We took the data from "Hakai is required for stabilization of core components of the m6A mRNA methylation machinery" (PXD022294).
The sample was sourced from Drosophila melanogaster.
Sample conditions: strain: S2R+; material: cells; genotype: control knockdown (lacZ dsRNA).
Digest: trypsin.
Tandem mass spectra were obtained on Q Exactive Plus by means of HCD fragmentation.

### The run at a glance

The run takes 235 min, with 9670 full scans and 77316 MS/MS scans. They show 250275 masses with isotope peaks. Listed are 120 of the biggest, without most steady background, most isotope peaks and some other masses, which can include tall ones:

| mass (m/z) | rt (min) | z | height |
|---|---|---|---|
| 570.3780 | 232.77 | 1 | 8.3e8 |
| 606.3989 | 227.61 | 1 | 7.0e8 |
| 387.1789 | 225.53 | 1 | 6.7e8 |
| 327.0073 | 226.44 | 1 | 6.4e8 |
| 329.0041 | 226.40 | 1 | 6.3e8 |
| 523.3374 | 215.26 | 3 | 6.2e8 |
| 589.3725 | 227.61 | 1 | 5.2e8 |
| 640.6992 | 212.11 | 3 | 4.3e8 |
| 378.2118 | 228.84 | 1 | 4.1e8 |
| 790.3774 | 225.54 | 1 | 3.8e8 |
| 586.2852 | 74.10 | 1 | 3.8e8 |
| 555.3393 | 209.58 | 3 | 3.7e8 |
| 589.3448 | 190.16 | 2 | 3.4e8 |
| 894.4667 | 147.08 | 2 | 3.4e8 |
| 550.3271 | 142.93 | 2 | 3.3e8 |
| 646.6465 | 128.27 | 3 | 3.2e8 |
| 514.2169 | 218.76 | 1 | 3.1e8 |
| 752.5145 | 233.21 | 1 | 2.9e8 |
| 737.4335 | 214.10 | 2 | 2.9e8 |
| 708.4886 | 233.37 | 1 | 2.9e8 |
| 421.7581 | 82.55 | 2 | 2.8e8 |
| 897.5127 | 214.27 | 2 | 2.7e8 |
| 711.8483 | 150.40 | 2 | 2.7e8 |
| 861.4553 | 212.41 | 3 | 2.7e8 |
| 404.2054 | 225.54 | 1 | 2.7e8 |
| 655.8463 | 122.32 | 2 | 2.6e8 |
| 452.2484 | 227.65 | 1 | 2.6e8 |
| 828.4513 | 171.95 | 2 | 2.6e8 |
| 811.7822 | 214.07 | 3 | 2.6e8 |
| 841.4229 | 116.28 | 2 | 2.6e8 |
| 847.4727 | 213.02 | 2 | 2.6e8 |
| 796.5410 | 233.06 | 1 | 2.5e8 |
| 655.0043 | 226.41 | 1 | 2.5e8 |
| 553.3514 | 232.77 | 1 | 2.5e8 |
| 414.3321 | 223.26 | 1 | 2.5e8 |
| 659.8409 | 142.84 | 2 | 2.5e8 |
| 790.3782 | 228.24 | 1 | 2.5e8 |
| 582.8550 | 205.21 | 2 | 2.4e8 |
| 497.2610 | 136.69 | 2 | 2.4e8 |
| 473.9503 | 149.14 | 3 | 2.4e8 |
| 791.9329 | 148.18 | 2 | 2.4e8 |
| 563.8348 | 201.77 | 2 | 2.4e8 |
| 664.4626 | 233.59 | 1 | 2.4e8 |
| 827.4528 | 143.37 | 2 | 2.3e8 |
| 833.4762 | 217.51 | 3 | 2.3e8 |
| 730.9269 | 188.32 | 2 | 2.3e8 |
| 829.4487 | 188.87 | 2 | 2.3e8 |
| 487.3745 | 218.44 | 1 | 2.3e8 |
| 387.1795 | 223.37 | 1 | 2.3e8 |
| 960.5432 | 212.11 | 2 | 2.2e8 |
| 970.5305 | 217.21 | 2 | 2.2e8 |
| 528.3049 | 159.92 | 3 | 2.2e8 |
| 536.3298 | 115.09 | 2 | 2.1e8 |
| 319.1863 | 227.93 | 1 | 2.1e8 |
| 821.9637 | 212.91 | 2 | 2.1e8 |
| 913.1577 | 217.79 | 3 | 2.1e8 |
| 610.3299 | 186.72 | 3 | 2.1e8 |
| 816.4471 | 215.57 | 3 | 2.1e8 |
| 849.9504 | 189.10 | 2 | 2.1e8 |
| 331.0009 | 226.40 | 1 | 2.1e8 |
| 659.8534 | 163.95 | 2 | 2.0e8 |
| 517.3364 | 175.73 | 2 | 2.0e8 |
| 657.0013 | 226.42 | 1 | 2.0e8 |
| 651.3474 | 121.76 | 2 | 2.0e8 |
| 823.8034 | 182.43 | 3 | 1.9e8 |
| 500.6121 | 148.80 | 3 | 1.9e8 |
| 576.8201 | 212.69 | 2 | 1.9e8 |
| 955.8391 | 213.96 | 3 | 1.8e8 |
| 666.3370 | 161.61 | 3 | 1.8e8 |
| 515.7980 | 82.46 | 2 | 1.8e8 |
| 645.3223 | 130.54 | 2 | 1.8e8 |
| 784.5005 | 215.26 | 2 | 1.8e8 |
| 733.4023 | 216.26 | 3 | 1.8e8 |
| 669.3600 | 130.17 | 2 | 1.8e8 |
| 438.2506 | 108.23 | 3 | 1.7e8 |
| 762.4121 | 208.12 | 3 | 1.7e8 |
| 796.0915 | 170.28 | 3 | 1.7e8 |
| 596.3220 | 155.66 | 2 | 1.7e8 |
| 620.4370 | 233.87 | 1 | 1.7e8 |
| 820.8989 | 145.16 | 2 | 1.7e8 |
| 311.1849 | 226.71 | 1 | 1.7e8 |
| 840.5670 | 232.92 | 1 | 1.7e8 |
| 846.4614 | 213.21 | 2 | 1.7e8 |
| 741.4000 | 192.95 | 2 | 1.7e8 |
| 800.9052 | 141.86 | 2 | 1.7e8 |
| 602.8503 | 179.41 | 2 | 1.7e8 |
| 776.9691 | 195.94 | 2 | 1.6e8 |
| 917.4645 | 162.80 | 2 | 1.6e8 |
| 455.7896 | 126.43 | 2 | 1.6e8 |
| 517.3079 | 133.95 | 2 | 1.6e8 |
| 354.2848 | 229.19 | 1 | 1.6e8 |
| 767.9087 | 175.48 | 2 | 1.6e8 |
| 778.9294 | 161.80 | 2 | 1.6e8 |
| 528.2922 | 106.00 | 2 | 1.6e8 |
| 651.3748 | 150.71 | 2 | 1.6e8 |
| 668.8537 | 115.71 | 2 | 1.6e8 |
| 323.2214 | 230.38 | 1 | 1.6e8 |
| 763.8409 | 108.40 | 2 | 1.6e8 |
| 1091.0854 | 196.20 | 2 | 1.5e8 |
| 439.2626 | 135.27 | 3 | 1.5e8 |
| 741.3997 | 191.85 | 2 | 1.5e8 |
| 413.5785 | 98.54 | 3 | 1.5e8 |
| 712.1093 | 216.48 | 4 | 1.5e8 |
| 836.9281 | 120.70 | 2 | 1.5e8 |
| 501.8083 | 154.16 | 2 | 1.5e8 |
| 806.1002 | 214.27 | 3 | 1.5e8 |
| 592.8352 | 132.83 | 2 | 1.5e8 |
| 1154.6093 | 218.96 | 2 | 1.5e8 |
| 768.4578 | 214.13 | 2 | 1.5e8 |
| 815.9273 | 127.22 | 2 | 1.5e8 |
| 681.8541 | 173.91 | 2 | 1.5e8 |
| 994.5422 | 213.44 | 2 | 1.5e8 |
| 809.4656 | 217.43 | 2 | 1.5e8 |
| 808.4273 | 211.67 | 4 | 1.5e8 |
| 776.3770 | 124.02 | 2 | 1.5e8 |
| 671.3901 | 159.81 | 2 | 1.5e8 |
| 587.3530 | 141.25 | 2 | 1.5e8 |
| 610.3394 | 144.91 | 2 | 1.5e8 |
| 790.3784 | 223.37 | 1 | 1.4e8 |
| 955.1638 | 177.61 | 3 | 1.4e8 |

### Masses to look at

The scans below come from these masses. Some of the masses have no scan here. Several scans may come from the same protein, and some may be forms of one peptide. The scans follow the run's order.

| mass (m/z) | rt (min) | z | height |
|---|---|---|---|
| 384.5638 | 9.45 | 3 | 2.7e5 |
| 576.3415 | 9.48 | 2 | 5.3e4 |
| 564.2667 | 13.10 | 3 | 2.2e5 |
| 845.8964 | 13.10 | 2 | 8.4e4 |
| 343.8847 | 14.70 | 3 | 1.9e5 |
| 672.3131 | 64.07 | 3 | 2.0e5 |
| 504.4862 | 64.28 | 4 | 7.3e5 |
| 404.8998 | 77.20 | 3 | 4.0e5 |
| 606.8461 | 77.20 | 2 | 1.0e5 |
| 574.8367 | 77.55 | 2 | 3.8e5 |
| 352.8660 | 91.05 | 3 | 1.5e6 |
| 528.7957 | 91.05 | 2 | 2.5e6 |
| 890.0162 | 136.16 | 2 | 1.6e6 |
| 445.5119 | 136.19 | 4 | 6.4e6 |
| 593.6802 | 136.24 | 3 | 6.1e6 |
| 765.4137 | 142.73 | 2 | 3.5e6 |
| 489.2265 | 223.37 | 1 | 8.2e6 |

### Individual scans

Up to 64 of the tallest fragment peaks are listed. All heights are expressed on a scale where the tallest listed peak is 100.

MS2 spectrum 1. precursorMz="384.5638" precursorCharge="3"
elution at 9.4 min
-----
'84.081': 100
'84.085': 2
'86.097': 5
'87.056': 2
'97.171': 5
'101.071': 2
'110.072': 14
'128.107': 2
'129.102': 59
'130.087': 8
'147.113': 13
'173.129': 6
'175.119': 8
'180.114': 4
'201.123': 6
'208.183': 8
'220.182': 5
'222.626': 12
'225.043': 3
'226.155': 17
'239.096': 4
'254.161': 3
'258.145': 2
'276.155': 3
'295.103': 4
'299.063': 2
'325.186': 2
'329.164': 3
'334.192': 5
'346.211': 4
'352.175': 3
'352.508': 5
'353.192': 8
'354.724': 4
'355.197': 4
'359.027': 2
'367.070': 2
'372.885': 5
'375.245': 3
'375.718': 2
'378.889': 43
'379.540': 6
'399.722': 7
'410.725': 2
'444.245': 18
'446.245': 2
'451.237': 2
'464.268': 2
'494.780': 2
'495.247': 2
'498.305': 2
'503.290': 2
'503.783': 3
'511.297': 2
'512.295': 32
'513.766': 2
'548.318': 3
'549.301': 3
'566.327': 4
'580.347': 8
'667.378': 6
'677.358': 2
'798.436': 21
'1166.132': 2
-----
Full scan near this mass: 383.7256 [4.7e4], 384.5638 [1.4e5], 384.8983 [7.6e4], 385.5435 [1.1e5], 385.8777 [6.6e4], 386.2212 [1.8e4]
Top candidate: KPKPEKPAEK - confident, 99%
Protein: LD11307p (Dmel\CG8545, A1Z909)
Fragment ions: {"84.081": "imm. K-NH3", "129.102": "y1-H2O", "378.889": "precursor-NH3(3+)", "512.295": "y9(2+)", "798.436": "y7", "444.245": "y4", "226.155": "b2", "147.113": "y1", "222.626": "y4(2+)", "580.347": "b5", "130.087": "y1-NH3", "399.722": "y7(2+)", "346.211": "b6-NH3(2+)", "355.197": "internal KPE", "354.724": "b6(2+)", "276.155": "y2", "503.783": "y9-NH3(2+)", "258.145": "y2-H2O", "503.290": "b9(2+)", "494.780": "b9-NH3(2+)"}

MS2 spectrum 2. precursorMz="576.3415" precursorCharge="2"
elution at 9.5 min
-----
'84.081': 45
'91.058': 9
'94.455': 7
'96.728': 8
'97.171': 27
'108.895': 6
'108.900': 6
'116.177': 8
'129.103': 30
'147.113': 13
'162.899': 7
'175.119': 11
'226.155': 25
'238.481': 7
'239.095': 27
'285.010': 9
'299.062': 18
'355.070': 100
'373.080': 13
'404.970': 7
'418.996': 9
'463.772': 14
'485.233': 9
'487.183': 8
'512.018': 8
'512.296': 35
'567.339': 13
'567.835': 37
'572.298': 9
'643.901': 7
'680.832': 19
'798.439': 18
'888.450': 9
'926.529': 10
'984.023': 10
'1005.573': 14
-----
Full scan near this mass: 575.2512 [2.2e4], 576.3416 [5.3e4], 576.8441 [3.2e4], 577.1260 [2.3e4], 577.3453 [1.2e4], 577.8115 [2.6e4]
Same neutral mass as scan 1, in a different charge state and at about the same time. Recurring here: that scan's b2, y1, y7 and y9(2+).
Top candidate: KPKPEKPAEK - probable, 90%
Protein: LD11307p (Dmel\CG8545, A1Z909)
Fragment ions: {"84.081": "imm. K-NH3", "567.835": "precursor-NH3(2+)", "512.296": "y9(2+)", "129.103": "y1-H2O", "226.155": "b2", "798.439": "y7", "463.772": "y8(2+)", "1005.573": "b9", "567.339": "precursor-H2O(2+)", "147.113": "y1", "926.529": "y8"}

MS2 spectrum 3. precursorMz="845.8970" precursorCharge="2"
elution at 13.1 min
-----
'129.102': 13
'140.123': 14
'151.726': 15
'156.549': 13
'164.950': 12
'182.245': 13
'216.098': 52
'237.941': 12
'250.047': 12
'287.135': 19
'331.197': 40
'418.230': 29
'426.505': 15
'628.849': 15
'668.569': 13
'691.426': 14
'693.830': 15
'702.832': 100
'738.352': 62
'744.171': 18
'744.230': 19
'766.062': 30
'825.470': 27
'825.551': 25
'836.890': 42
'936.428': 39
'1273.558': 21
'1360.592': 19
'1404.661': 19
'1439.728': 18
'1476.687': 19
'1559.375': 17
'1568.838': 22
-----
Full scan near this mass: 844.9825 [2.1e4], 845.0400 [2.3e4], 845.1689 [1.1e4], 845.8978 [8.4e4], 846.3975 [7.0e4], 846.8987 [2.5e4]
Top candidate: SQAPDKQTNSSESPSK - probable, 90%
Protein: LD11307p (Dmel\CG8545, A1Z909)
Fragment ions: {"702.832": "y13(2+)", "738.352": "y14(2+)", "216.098": "b2", "836.890": "precursor-H2O(2+)", "331.197": "y3", "936.428": "y9", "418.230": "y4", "1273.558": "b12", "1404.661": "y13", "1360.592": "b13", "287.135": "b3", "693.830": "y13-H2O(2+)", "129.102": "y1-H2O"}

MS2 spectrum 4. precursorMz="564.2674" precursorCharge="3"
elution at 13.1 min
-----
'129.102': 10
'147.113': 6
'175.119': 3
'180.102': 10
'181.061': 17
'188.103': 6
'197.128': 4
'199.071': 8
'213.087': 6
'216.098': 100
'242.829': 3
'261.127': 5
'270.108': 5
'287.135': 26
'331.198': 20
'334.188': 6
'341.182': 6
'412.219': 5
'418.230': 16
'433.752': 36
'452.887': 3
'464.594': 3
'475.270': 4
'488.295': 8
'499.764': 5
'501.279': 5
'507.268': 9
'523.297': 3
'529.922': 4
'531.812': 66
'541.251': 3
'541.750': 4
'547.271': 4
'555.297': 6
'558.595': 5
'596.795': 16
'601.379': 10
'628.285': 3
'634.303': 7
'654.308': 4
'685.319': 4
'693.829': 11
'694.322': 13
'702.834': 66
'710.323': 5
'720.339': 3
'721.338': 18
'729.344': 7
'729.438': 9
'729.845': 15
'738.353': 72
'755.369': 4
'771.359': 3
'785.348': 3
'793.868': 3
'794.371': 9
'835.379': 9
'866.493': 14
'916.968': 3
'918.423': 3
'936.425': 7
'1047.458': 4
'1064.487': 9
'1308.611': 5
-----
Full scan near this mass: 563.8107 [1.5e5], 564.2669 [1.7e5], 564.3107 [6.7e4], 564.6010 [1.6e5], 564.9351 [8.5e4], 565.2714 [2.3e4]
The same neutral mass as scan 3, at another charge and at about the same time. Recurring here: scan 3's b2, b3, y3, y4, y9, y13(2+) and y14(2+).
Top candidate: SQAPDKQTNSSESPSK - confident, 99%
Protein: LD11307p (Dmel\CG8545, A1Z909)
Fragment ions: {"216.098": "b2", "738.353": "y14(2+)", "702.834": "y13(2+)", "287.135": "b3", "331.198": "y3", "721.338": "y7", "418.230": "y4", "596.795": "y11(2+)", "729.845": "y14-NH3(2+)", "694.322": "y13-NH3(2+)", "693.829": "y13-H2O(2+)", "129.102": "y1-H2O", "1064.487": "y10", "835.379": "y8", "199.071": "b2-NH3", "634.303": "y6", "936.425": "y9", "729.344": "y14-H2O(2+)", "147.113": "y1", "341.182": "internal PDK", "188.103": "a2", "213.087": "internal PD", "270.108": "b3-NH3", "412.219": "internal APDK", "558.595": "precursor-NH3(3+)", "755.369": "b7", "547.271": "y5", "654.308": "y12(2+)", "1047.458": "y10-NH3", "793.868": "y15-NH3(2+)", "628.285": "b12-H2O(2+)", "918.423": "y9-H2O"}
Probable co-eluting peptide: LM[Oxidation]HQLANRK (2+, m/z 563.81): b2 261.127, y4 488.295, y5 601.379, y6 729.438, y7 866.493

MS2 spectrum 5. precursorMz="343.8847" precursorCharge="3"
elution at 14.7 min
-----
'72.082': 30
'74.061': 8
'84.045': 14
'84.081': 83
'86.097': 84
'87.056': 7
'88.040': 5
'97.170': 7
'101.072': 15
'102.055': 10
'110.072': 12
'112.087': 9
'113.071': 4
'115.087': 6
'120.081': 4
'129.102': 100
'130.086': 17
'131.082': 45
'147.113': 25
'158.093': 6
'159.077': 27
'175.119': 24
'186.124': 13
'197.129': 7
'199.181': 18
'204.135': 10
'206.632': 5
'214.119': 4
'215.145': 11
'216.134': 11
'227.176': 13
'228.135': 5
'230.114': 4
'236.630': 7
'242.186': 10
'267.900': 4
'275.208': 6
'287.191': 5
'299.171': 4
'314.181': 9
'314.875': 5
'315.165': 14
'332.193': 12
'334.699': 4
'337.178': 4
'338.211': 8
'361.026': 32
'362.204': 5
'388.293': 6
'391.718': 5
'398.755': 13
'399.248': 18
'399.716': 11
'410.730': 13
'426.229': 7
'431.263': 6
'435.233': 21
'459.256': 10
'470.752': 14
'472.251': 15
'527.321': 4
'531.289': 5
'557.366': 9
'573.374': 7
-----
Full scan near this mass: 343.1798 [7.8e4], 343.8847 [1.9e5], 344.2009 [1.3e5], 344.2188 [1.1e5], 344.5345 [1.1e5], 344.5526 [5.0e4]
Top candidate: SKQIGQLKK - confident, 99%
Protein: LD11307p (Dmel\CG8545, A1Z909)
Fragment ions: {"129.102": "y1-H2O", "86.097": "imm. L/I", "84.081": "imm. K-NH3", "147.113": "y1", "399.248": "y7-NH3(2+)", "130.086": "y1-NH3", "101.072": "imm. Q", "84.045": "imm. Q-NH3", "216.134": "b2", "338.211": "precursor-NH3(3+)", "74.061": "y1(2+)", "573.374": "y5", "275.208": "y2", "388.293": "y3", "287.191": "y5(2+)", "314.875": "y8(3+)", "299.171": "internal QIG"}

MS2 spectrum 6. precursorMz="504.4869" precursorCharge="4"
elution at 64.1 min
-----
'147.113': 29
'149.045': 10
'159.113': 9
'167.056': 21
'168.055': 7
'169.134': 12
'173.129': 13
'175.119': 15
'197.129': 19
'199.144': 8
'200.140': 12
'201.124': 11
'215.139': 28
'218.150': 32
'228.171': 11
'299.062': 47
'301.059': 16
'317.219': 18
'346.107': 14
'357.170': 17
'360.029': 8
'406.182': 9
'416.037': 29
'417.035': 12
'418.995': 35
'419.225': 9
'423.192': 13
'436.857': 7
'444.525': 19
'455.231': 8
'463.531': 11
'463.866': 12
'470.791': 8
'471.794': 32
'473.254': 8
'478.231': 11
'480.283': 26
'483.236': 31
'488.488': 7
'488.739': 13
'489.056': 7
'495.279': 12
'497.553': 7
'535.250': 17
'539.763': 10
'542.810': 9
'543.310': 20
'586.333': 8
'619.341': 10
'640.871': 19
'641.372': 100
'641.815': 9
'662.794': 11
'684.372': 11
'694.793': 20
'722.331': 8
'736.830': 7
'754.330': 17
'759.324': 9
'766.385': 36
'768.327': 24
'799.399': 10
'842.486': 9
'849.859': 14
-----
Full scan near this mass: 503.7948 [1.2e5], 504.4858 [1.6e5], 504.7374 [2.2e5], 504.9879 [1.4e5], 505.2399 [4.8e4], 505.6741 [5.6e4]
Top candidate: RYYPHTHNM[Oxidation]DGFYVAK - confident, 99%
Protein: LD11307p (Dmel\CG8545, A1Z909)
Fragment ions: {"218.150": "y2", "483.236": "b3", "147.113": "y1", "480.283": "y4", "768.327": "b12(2+)", "694.793": "b11(2+)", "444.525": "b10(3+)", "317.219": "y3", "357.170": "b8(3+)", "535.250": "b8(2+)", "849.859": "b13(2+)", "488.739": "precursor-CH4SO(4+) M+1", "200.140": "y2-H2O", "463.866": "b11(3+) M+1", "478.231": "b7(2+)", "684.372": "y6", "463.531": "b11(3+)", "201.124": "y2-NH3", "799.399": "y7", "759.324": "b12-H2O(2+)", "159.113": "y3(2+)", "406.182": "b9(3+)", "488.488": "precursor-CH4SO(4+)"}

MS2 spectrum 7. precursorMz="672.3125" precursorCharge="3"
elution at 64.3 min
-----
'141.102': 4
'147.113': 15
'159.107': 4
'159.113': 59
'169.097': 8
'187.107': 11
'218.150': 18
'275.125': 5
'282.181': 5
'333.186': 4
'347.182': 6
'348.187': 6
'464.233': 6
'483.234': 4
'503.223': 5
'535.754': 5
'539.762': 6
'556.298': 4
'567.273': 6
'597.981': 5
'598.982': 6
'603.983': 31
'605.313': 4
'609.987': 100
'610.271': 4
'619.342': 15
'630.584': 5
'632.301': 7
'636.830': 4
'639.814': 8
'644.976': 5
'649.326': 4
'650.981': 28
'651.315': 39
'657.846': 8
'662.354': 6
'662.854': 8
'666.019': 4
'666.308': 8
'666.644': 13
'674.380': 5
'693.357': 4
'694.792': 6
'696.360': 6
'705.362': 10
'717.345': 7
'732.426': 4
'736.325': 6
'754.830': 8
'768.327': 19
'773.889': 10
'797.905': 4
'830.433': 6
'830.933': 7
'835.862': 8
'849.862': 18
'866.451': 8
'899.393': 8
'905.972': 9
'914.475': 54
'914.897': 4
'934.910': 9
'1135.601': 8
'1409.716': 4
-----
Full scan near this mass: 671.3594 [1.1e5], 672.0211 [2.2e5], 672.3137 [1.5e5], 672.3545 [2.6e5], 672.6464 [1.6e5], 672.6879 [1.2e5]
Same neutral mass as scan 6, in a different charge state and at about the same time. Recurring here: that scan's b3, b11(2+), b12(2+), b13(2+), y1, y2 and y3(2+).
Top candidate: RYYPHTHNM[Oxidation]DGFYVAK - probable, 90%
Protein: LD11307p (Dmel\CG8545, A1Z909)
Fragment ions: {"159.113": "y3(2+)", "651.315": "precursor-CH4SO(3+) M+1", "650.981": "precursor-CH4SO(3+)", "768.327": "b12(2+)", "218.150": "y2", "849.862": "b13(2+)", "147.113": "y1", "666.644": "precursor-NH3(3+)", "934.910": "b15(2+)", "899.393": "b14(2+)", "666.308": "precursor-H2O(3+)", "717.345": "b5", "694.792": "b11(2+)", "483.234": "b3"}
Probable co-eluting peptide: SVPALHHHTGSGTISLANSK (3+, m/z 672.02): b2 187.107, y3 348.187, y6 619.342, y7 732.426, y12 1135.601, y14 1409.716

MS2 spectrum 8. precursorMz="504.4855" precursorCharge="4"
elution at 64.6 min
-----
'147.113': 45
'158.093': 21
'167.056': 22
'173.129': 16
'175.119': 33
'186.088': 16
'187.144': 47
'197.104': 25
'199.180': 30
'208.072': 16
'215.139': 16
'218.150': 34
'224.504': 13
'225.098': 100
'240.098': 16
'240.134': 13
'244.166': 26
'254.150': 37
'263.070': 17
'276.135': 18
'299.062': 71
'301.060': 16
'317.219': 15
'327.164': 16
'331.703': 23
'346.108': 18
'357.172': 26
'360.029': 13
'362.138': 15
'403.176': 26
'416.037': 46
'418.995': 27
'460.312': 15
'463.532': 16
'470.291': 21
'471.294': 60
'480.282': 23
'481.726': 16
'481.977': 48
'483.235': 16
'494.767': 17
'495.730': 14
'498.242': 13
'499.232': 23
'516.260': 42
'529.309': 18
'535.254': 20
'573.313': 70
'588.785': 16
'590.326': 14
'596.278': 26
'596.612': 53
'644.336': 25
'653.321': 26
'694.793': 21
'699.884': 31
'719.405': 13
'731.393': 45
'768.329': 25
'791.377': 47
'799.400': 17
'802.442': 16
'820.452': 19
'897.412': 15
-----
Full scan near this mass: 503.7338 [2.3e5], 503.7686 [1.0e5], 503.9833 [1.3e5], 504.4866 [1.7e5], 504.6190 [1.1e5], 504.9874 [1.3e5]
Same neutral mass as scan 7, at another charge and at about the same time. Recurring here: scan 7's b3, b11(2+), b12(2+), y1 and y2.
Top candidate: RYYPHTHNM[Oxidation]DGFYVAK - confident, 99%
Protein: LD11307p (Dmel\CG8545, A1Z909)
Fragment ions: {"147.113": "y1", "218.150": "y2", "357.172": "b8(3+)", "768.329": "b12(2+)", "480.282": "y4", "694.793": "b11(2+)", "535.254": "b8(2+)", "799.400": "y7", "483.235": "b3", "463.532": "b11(3+)", "317.219": "y3"}

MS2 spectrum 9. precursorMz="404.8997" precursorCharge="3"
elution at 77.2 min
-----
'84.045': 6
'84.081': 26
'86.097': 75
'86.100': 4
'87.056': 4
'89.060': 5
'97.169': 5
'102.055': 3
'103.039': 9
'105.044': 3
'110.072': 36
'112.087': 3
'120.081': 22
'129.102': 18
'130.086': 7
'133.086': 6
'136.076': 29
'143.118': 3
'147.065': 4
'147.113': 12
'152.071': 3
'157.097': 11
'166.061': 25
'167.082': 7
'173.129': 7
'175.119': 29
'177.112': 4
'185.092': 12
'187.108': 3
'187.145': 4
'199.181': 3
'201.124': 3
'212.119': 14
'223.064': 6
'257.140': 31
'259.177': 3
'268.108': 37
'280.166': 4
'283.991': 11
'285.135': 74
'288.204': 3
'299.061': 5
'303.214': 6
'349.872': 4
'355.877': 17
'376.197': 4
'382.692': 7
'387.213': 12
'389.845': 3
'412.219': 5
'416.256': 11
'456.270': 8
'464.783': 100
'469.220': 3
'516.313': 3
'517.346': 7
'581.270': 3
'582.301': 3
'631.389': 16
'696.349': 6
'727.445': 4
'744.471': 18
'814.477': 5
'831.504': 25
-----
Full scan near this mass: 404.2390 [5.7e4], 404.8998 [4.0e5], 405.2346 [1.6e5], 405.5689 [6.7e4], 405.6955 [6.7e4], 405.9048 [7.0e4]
Top candidate: FHPSLNLTKR - confident, 99%
Protein: LD11307p (Dmel\CG8545, A1Z909)
Fragment ions: {"464.783": "y8(2+)", "86.097": "imm. L/I", "285.135": "b2", "110.072": "imm. H", "257.140": "a2", "175.119": "y1", "84.081": "imm. K-NH3", "831.504": "y7", "120.081": "imm. F", "744.471": "y6", "355.877": "y9(3+)", "631.389": "y5", "185.092": "internal PS", "157.097": "internal PS-CO", "416.256": "y7(2+)", "456.270": "y8-NH3(2+)", "167.082": "internal PS-H2O", "517.346": "y4", "173.129": "internal SL-CO", "696.349": "b6", "303.214": "y2", "814.477": "y7-NH3", "412.219": "internal PSLN", "87.056": "imm. N", "727.445": "y6-NH3", "201.124": "internal SL", "259.177": "y4(2+)", "469.220": "b4", "582.301": "b5", "112.087": "imm. R-NH3"}

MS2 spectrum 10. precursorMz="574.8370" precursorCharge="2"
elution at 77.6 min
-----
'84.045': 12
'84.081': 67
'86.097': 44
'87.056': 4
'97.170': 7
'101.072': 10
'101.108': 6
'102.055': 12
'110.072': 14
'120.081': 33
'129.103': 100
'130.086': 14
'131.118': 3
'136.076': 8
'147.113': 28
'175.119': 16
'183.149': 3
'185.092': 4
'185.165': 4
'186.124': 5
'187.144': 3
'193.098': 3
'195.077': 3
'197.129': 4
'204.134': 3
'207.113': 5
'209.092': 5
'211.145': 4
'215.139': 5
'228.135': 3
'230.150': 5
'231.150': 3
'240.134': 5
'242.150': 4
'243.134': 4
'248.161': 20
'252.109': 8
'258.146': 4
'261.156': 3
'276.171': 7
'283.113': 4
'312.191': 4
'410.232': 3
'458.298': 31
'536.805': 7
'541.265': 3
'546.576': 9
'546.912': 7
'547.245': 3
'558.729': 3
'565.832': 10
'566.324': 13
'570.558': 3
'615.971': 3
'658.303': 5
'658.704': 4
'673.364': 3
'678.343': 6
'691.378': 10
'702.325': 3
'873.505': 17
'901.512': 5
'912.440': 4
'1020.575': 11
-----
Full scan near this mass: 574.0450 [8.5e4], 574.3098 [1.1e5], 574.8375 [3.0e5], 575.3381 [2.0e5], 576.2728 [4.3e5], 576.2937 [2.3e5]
Top candidate: KFSNTIPITK - confident, 99%
Protein: LD11307p (Dmel\CG8545, A1Z909)
Fragment ions: {"129.103": "y1-H2O", "84.081": "imm. K-NH3", "86.097": "imm. L/I", "120.081": "imm. F", "458.298": "y4", "147.113": "y1", "248.161": "y2", "873.505": "y8", "130.086": "y1-NH3", "566.324": "precursor-NH3(2+)", "1020.575": "y9", "565.832": "precursor-H2O(2+)", "691.378": "b6", "276.171": "b2", "101.108": "a1", "901.512": "b8", "230.150": "y2-H2O", "312.191": "internal TIP", "87.056": "imm. N", "673.364": "b6-H2O"}

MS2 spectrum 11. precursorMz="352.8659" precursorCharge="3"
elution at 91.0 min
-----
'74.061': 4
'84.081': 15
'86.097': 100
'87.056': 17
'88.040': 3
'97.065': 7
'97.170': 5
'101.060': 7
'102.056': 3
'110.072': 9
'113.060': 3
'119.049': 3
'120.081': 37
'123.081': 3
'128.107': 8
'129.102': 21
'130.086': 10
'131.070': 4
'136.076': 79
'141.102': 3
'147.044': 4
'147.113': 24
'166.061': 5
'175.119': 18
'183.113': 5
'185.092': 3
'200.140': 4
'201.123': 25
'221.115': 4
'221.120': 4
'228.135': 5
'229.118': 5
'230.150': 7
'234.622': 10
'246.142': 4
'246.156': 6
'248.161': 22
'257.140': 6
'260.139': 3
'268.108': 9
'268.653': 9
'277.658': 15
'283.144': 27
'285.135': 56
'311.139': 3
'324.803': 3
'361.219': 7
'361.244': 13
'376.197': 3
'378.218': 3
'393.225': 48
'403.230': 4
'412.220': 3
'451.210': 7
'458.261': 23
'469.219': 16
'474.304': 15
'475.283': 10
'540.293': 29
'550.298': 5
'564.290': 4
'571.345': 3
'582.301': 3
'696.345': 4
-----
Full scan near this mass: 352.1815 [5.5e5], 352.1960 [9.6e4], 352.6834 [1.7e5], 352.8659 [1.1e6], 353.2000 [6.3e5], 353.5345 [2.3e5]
Compared with scan 9, this peptide measures about 156.10 Da lighter. Shared peaks include that scan's b2, b4, b5 and b6. Shifted by that mass: scan 9's y2 to 147.113 (y1 here), y4 to 361.244 (y3 here), y5 to 475.283 (y4 here).
Top candidate: FHPSLNLTK - confident, 99%
Protein: LD11307p (Dmel\CG8545, A1Z909)
Fragment ions: {"86.097": "imm. L/I", "285.135": "b2", "120.081": "imm. F", "201.123": "internal SL", "147.113": "y1", "458.261": "y4-NH3", "248.161": "y2", "129.102": "y1-H2O", "87.056": "imm. N", "469.219": "b4", "84.081": "imm. K-NH3", "361.244": "y3", "130.086": "y1-NH3", "475.283": "y4", "110.072": "imm. H", "451.210": "b4-H2O", "230.150": "y2-H2O", "257.140": "a2", "228.135": "internal LN", "183.113": "internal SL-H2O", "74.061": "y1(2+)", "564.290": "b5-H2O", "200.140": "internal LN-CO", "696.345": "b6", "571.345": "y5-NH3", "185.092": "internal PS", "412.220": "internal PSLN", "378.218": "y7-NH3(2+)", "582.301": "b5"}

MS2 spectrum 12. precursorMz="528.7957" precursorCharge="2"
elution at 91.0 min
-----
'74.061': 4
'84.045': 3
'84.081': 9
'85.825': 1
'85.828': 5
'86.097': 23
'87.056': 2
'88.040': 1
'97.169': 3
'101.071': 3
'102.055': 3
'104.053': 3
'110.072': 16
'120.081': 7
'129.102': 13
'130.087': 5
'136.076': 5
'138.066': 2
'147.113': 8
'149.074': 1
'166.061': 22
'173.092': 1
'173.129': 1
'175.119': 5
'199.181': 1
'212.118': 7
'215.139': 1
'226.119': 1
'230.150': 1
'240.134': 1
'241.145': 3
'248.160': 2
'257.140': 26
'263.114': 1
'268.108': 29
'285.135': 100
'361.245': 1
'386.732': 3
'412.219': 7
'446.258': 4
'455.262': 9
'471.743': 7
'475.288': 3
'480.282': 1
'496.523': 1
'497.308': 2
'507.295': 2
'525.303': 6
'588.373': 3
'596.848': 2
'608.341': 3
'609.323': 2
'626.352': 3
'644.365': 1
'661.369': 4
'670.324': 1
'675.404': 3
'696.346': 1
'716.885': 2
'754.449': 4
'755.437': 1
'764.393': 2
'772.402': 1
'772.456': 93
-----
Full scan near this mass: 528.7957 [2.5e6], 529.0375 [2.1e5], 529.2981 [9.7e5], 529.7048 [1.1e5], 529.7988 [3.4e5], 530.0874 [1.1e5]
The same neutral mass as scan 11, in a different charge state and at about the same time. Shared peaks include that scan's b2, b6, y1, y2, y3 and y4.
Top candidate: FHPSLNLTK - confident, 99%
Protein: LD11307p (Dmel\CG8545, A1Z909)
Fragment ions: {"285.135": "b2", "772.456": "y7", "257.140": "a2", "86.097": "imm. L/I", "110.072": "imm. H", "129.102": "y1-H2O", "84.081": "imm. K-NH3", "455.262": "y8(2+)", "147.113": "y1", "120.081": "imm. F", "412.219": "internal PSLN", "525.303": "internal PSLNL", "130.087": "y1-NH3", "754.449": "y7-H2O", "446.258": "y8-H2O(2+)", "74.061": "imm. T", "626.352": "internal PSLNLT", "475.288": "y4", "675.404": "y6", "386.732": "y7(2+)", "588.373": "y5", "248.160": "y2", "87.056": "imm. N", "755.437": "y7-NH3", "696.346": "b6", "230.150": "y2-H2O", "215.139": "internal LT", "361.245": "y3"}

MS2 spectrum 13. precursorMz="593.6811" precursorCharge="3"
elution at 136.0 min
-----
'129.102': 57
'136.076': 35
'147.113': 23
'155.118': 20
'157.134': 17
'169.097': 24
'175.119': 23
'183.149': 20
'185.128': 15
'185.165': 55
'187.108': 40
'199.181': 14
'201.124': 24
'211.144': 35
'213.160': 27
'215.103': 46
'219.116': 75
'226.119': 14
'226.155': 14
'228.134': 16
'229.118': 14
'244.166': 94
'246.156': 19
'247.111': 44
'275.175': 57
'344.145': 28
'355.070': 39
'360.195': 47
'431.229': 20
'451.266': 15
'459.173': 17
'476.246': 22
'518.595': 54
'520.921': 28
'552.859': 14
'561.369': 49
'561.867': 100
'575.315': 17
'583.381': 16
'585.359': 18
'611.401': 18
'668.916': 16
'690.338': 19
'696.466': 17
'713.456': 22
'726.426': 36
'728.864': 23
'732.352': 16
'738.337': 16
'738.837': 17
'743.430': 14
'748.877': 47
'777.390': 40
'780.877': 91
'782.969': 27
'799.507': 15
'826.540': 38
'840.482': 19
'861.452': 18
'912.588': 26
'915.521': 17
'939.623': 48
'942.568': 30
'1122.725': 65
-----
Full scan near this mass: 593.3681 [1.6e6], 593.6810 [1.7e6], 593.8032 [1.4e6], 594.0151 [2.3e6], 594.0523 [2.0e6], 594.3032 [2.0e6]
Top candidate: VDIDDVPILEGKPIKK - confident, 99%
Protein: LD11307p (Dmel\CG8545, A1Z909)
Fragment ions: {"561.867": "y10(2+)", "1122.725": "y10", "129.102": "y1-H2O", "215.103": "b2", "187.108": "a2", "726.426": "y13(2+)", "344.145": "internal DID", "782.969": "y14(2+)", "912.588": "y8", "147.113": "y1", "840.482": "y15(2+)", "611.401": "y11(2+)", "459.173": "internal DIDD", "668.916": "y12(2+)", "799.507": "y7", "552.859": "y10-H2O(2+)"}

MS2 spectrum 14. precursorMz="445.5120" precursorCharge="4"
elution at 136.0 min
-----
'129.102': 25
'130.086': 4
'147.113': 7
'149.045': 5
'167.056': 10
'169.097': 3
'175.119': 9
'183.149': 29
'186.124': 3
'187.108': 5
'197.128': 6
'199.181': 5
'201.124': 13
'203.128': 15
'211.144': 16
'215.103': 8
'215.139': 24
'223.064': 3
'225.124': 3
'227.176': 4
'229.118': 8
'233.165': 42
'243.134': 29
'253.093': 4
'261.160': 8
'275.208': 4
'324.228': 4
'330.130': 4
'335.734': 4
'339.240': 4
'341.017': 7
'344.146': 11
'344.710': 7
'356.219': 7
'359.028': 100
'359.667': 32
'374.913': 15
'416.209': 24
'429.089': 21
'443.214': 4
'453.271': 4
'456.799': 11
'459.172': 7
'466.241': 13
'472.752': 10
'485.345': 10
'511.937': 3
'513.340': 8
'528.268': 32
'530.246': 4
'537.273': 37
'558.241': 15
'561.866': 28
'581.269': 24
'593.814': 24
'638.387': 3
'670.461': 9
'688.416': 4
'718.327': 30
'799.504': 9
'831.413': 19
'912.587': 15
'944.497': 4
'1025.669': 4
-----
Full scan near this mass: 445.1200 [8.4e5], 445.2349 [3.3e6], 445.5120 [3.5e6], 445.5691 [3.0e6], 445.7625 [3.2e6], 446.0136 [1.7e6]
The same neutral mass as scan 13, at another charge and at about the same time. The peaks in common include that scan's b2, y1, y7, y8 and y10(2+).
Top candidate: VDIDDVPILEGKPIKK - confident, 99%
Protein: LD11307p (Dmel\CG8545, A1Z909)
Fragment ions: {"561.866": "y10(2+)", "129.102": "y1-H2O", "558.241": "b5", "912.587": "y8", "374.913": "y10(3+)", "456.799": "y8(2+)", "485.345": "y4", "799.504": "y7", "670.461": "y6", "215.103": "b2", "513.340": "y9(2+)", "147.113": "y1", "187.108": "a2", "130.086": "y1-NH3", "530.246": "a5", "443.214": "b4", "335.734": "y6(2+)", "1025.669": "y9", "275.208": "y2"}
Probable co-eluting peptide: FLEILHDYQR (3+, m/z 445.23): y1 175.119, b2 261.160, y3 466.241, y4 581.269, y5 718.327, y6 831.413, y7 944.497

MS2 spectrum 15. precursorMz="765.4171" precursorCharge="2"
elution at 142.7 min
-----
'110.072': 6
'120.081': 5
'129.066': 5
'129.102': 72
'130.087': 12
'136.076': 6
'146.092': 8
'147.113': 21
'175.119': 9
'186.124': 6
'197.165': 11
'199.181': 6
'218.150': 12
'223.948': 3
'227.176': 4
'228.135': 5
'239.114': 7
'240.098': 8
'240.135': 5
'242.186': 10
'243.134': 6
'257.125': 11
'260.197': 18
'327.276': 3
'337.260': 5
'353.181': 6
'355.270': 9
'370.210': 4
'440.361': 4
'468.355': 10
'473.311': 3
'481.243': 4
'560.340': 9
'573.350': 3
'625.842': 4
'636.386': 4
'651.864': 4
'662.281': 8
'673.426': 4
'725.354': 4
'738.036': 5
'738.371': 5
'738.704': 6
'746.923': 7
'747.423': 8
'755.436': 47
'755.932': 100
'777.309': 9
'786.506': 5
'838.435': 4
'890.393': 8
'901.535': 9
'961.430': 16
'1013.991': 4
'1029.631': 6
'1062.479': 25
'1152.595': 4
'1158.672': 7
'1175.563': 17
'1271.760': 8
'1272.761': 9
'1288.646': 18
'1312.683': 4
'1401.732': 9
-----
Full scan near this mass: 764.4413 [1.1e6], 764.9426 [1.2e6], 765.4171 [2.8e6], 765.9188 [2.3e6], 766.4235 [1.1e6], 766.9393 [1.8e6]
Top candidate: KLLLTAIDC[Nethylmaleimide]TDAK - confident, 99%
Protein: LD11307p (Dmel\CG8545, A1Z909)
Fragment ions: {"129.102": "y1-H2O", "1062.479": "y9", "147.113": "y1", "1288.646": "y11", "1175.563": "y10", "961.430": "y8", "218.150": "y2", "130.087": "y1-NH3", "242.186": "b2", "468.355": "b4", "777.309": "y6", "1401.732": "y12", "355.270": "b3", "662.281": "y5", "890.393": "y7", "337.260": "b3-H2O", "1312.683": "b11", "440.361": "a4", "327.276": "a3"}
Probable co-eluting peptide: QQLEKDLISNVLK (2+, m/z 764.44): b2 257.125, y2 260.197, b3 370.210, y4 473.311, y5 560.340, y6 673.426, y7 786.506, y8 901.535, y9 1029.631, y10 1158.672, y11 1271.760

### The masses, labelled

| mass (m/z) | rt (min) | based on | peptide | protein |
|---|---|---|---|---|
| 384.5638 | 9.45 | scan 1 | KPKPEKPAEK | LD11307p (A1Z909) |
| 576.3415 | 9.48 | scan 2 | KPKPEKPAEK | LD11307p (A1Z909) |
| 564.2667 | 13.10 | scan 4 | SQAPDKQTNSSESPSK | LD11307p (A1Z909) |
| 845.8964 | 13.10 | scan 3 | SQAPDKQTNSSESPSK | LD11307p (A1Z909) |
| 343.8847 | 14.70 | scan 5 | SKQIGQLKK | LD11307p (A1Z909) |
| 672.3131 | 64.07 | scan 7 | RYYPHTHNM[Oxidation]DGFYVAK | LD11307p (A1Z909) |
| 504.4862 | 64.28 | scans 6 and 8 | RYYPHTHNM[Oxidation]DGFYVAK | LD11307p (A1Z909) |
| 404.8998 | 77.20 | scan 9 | FHPSLNLTKR | LD11307p (A1Z909) |
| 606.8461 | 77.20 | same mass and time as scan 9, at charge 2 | FHPSLNLTKR | LD11307p (A1Z909) |
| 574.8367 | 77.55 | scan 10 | KFSNTIPITK | LD11307p (A1Z909) |
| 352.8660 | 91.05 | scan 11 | FHPSLNLTK | LD11307p (A1Z909) |
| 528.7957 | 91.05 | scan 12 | FHPSLNLTK | LD11307p (A1Z909) |
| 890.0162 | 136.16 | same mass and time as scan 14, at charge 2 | VDIDDVPILEGKPIKK | LD11307p (A1Z909) |
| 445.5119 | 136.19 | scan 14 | VDIDDVPILEGKPIKK | LD11307p (A1Z909) |
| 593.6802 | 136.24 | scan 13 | VDIDDVPILEGKPIKK | LD11307p (A1Z909) |
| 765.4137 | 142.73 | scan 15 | KLLLTAIDC[Nethylmaleimide]TDAK | LD11307p (A1Z909) |
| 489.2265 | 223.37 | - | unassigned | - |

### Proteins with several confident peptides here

- Scans 1, 2, 3, 4, 5, 6, 7, 8, 9, 10, 11, 12, 13, 14 and 15: 9 peptides of LD11307p (Dmel\CG8545, A1Z909). These scans cover residues 544-556, 610-634, 637-646, 729-738, 743-758, 845-860 and 868-876 of its 891 residues.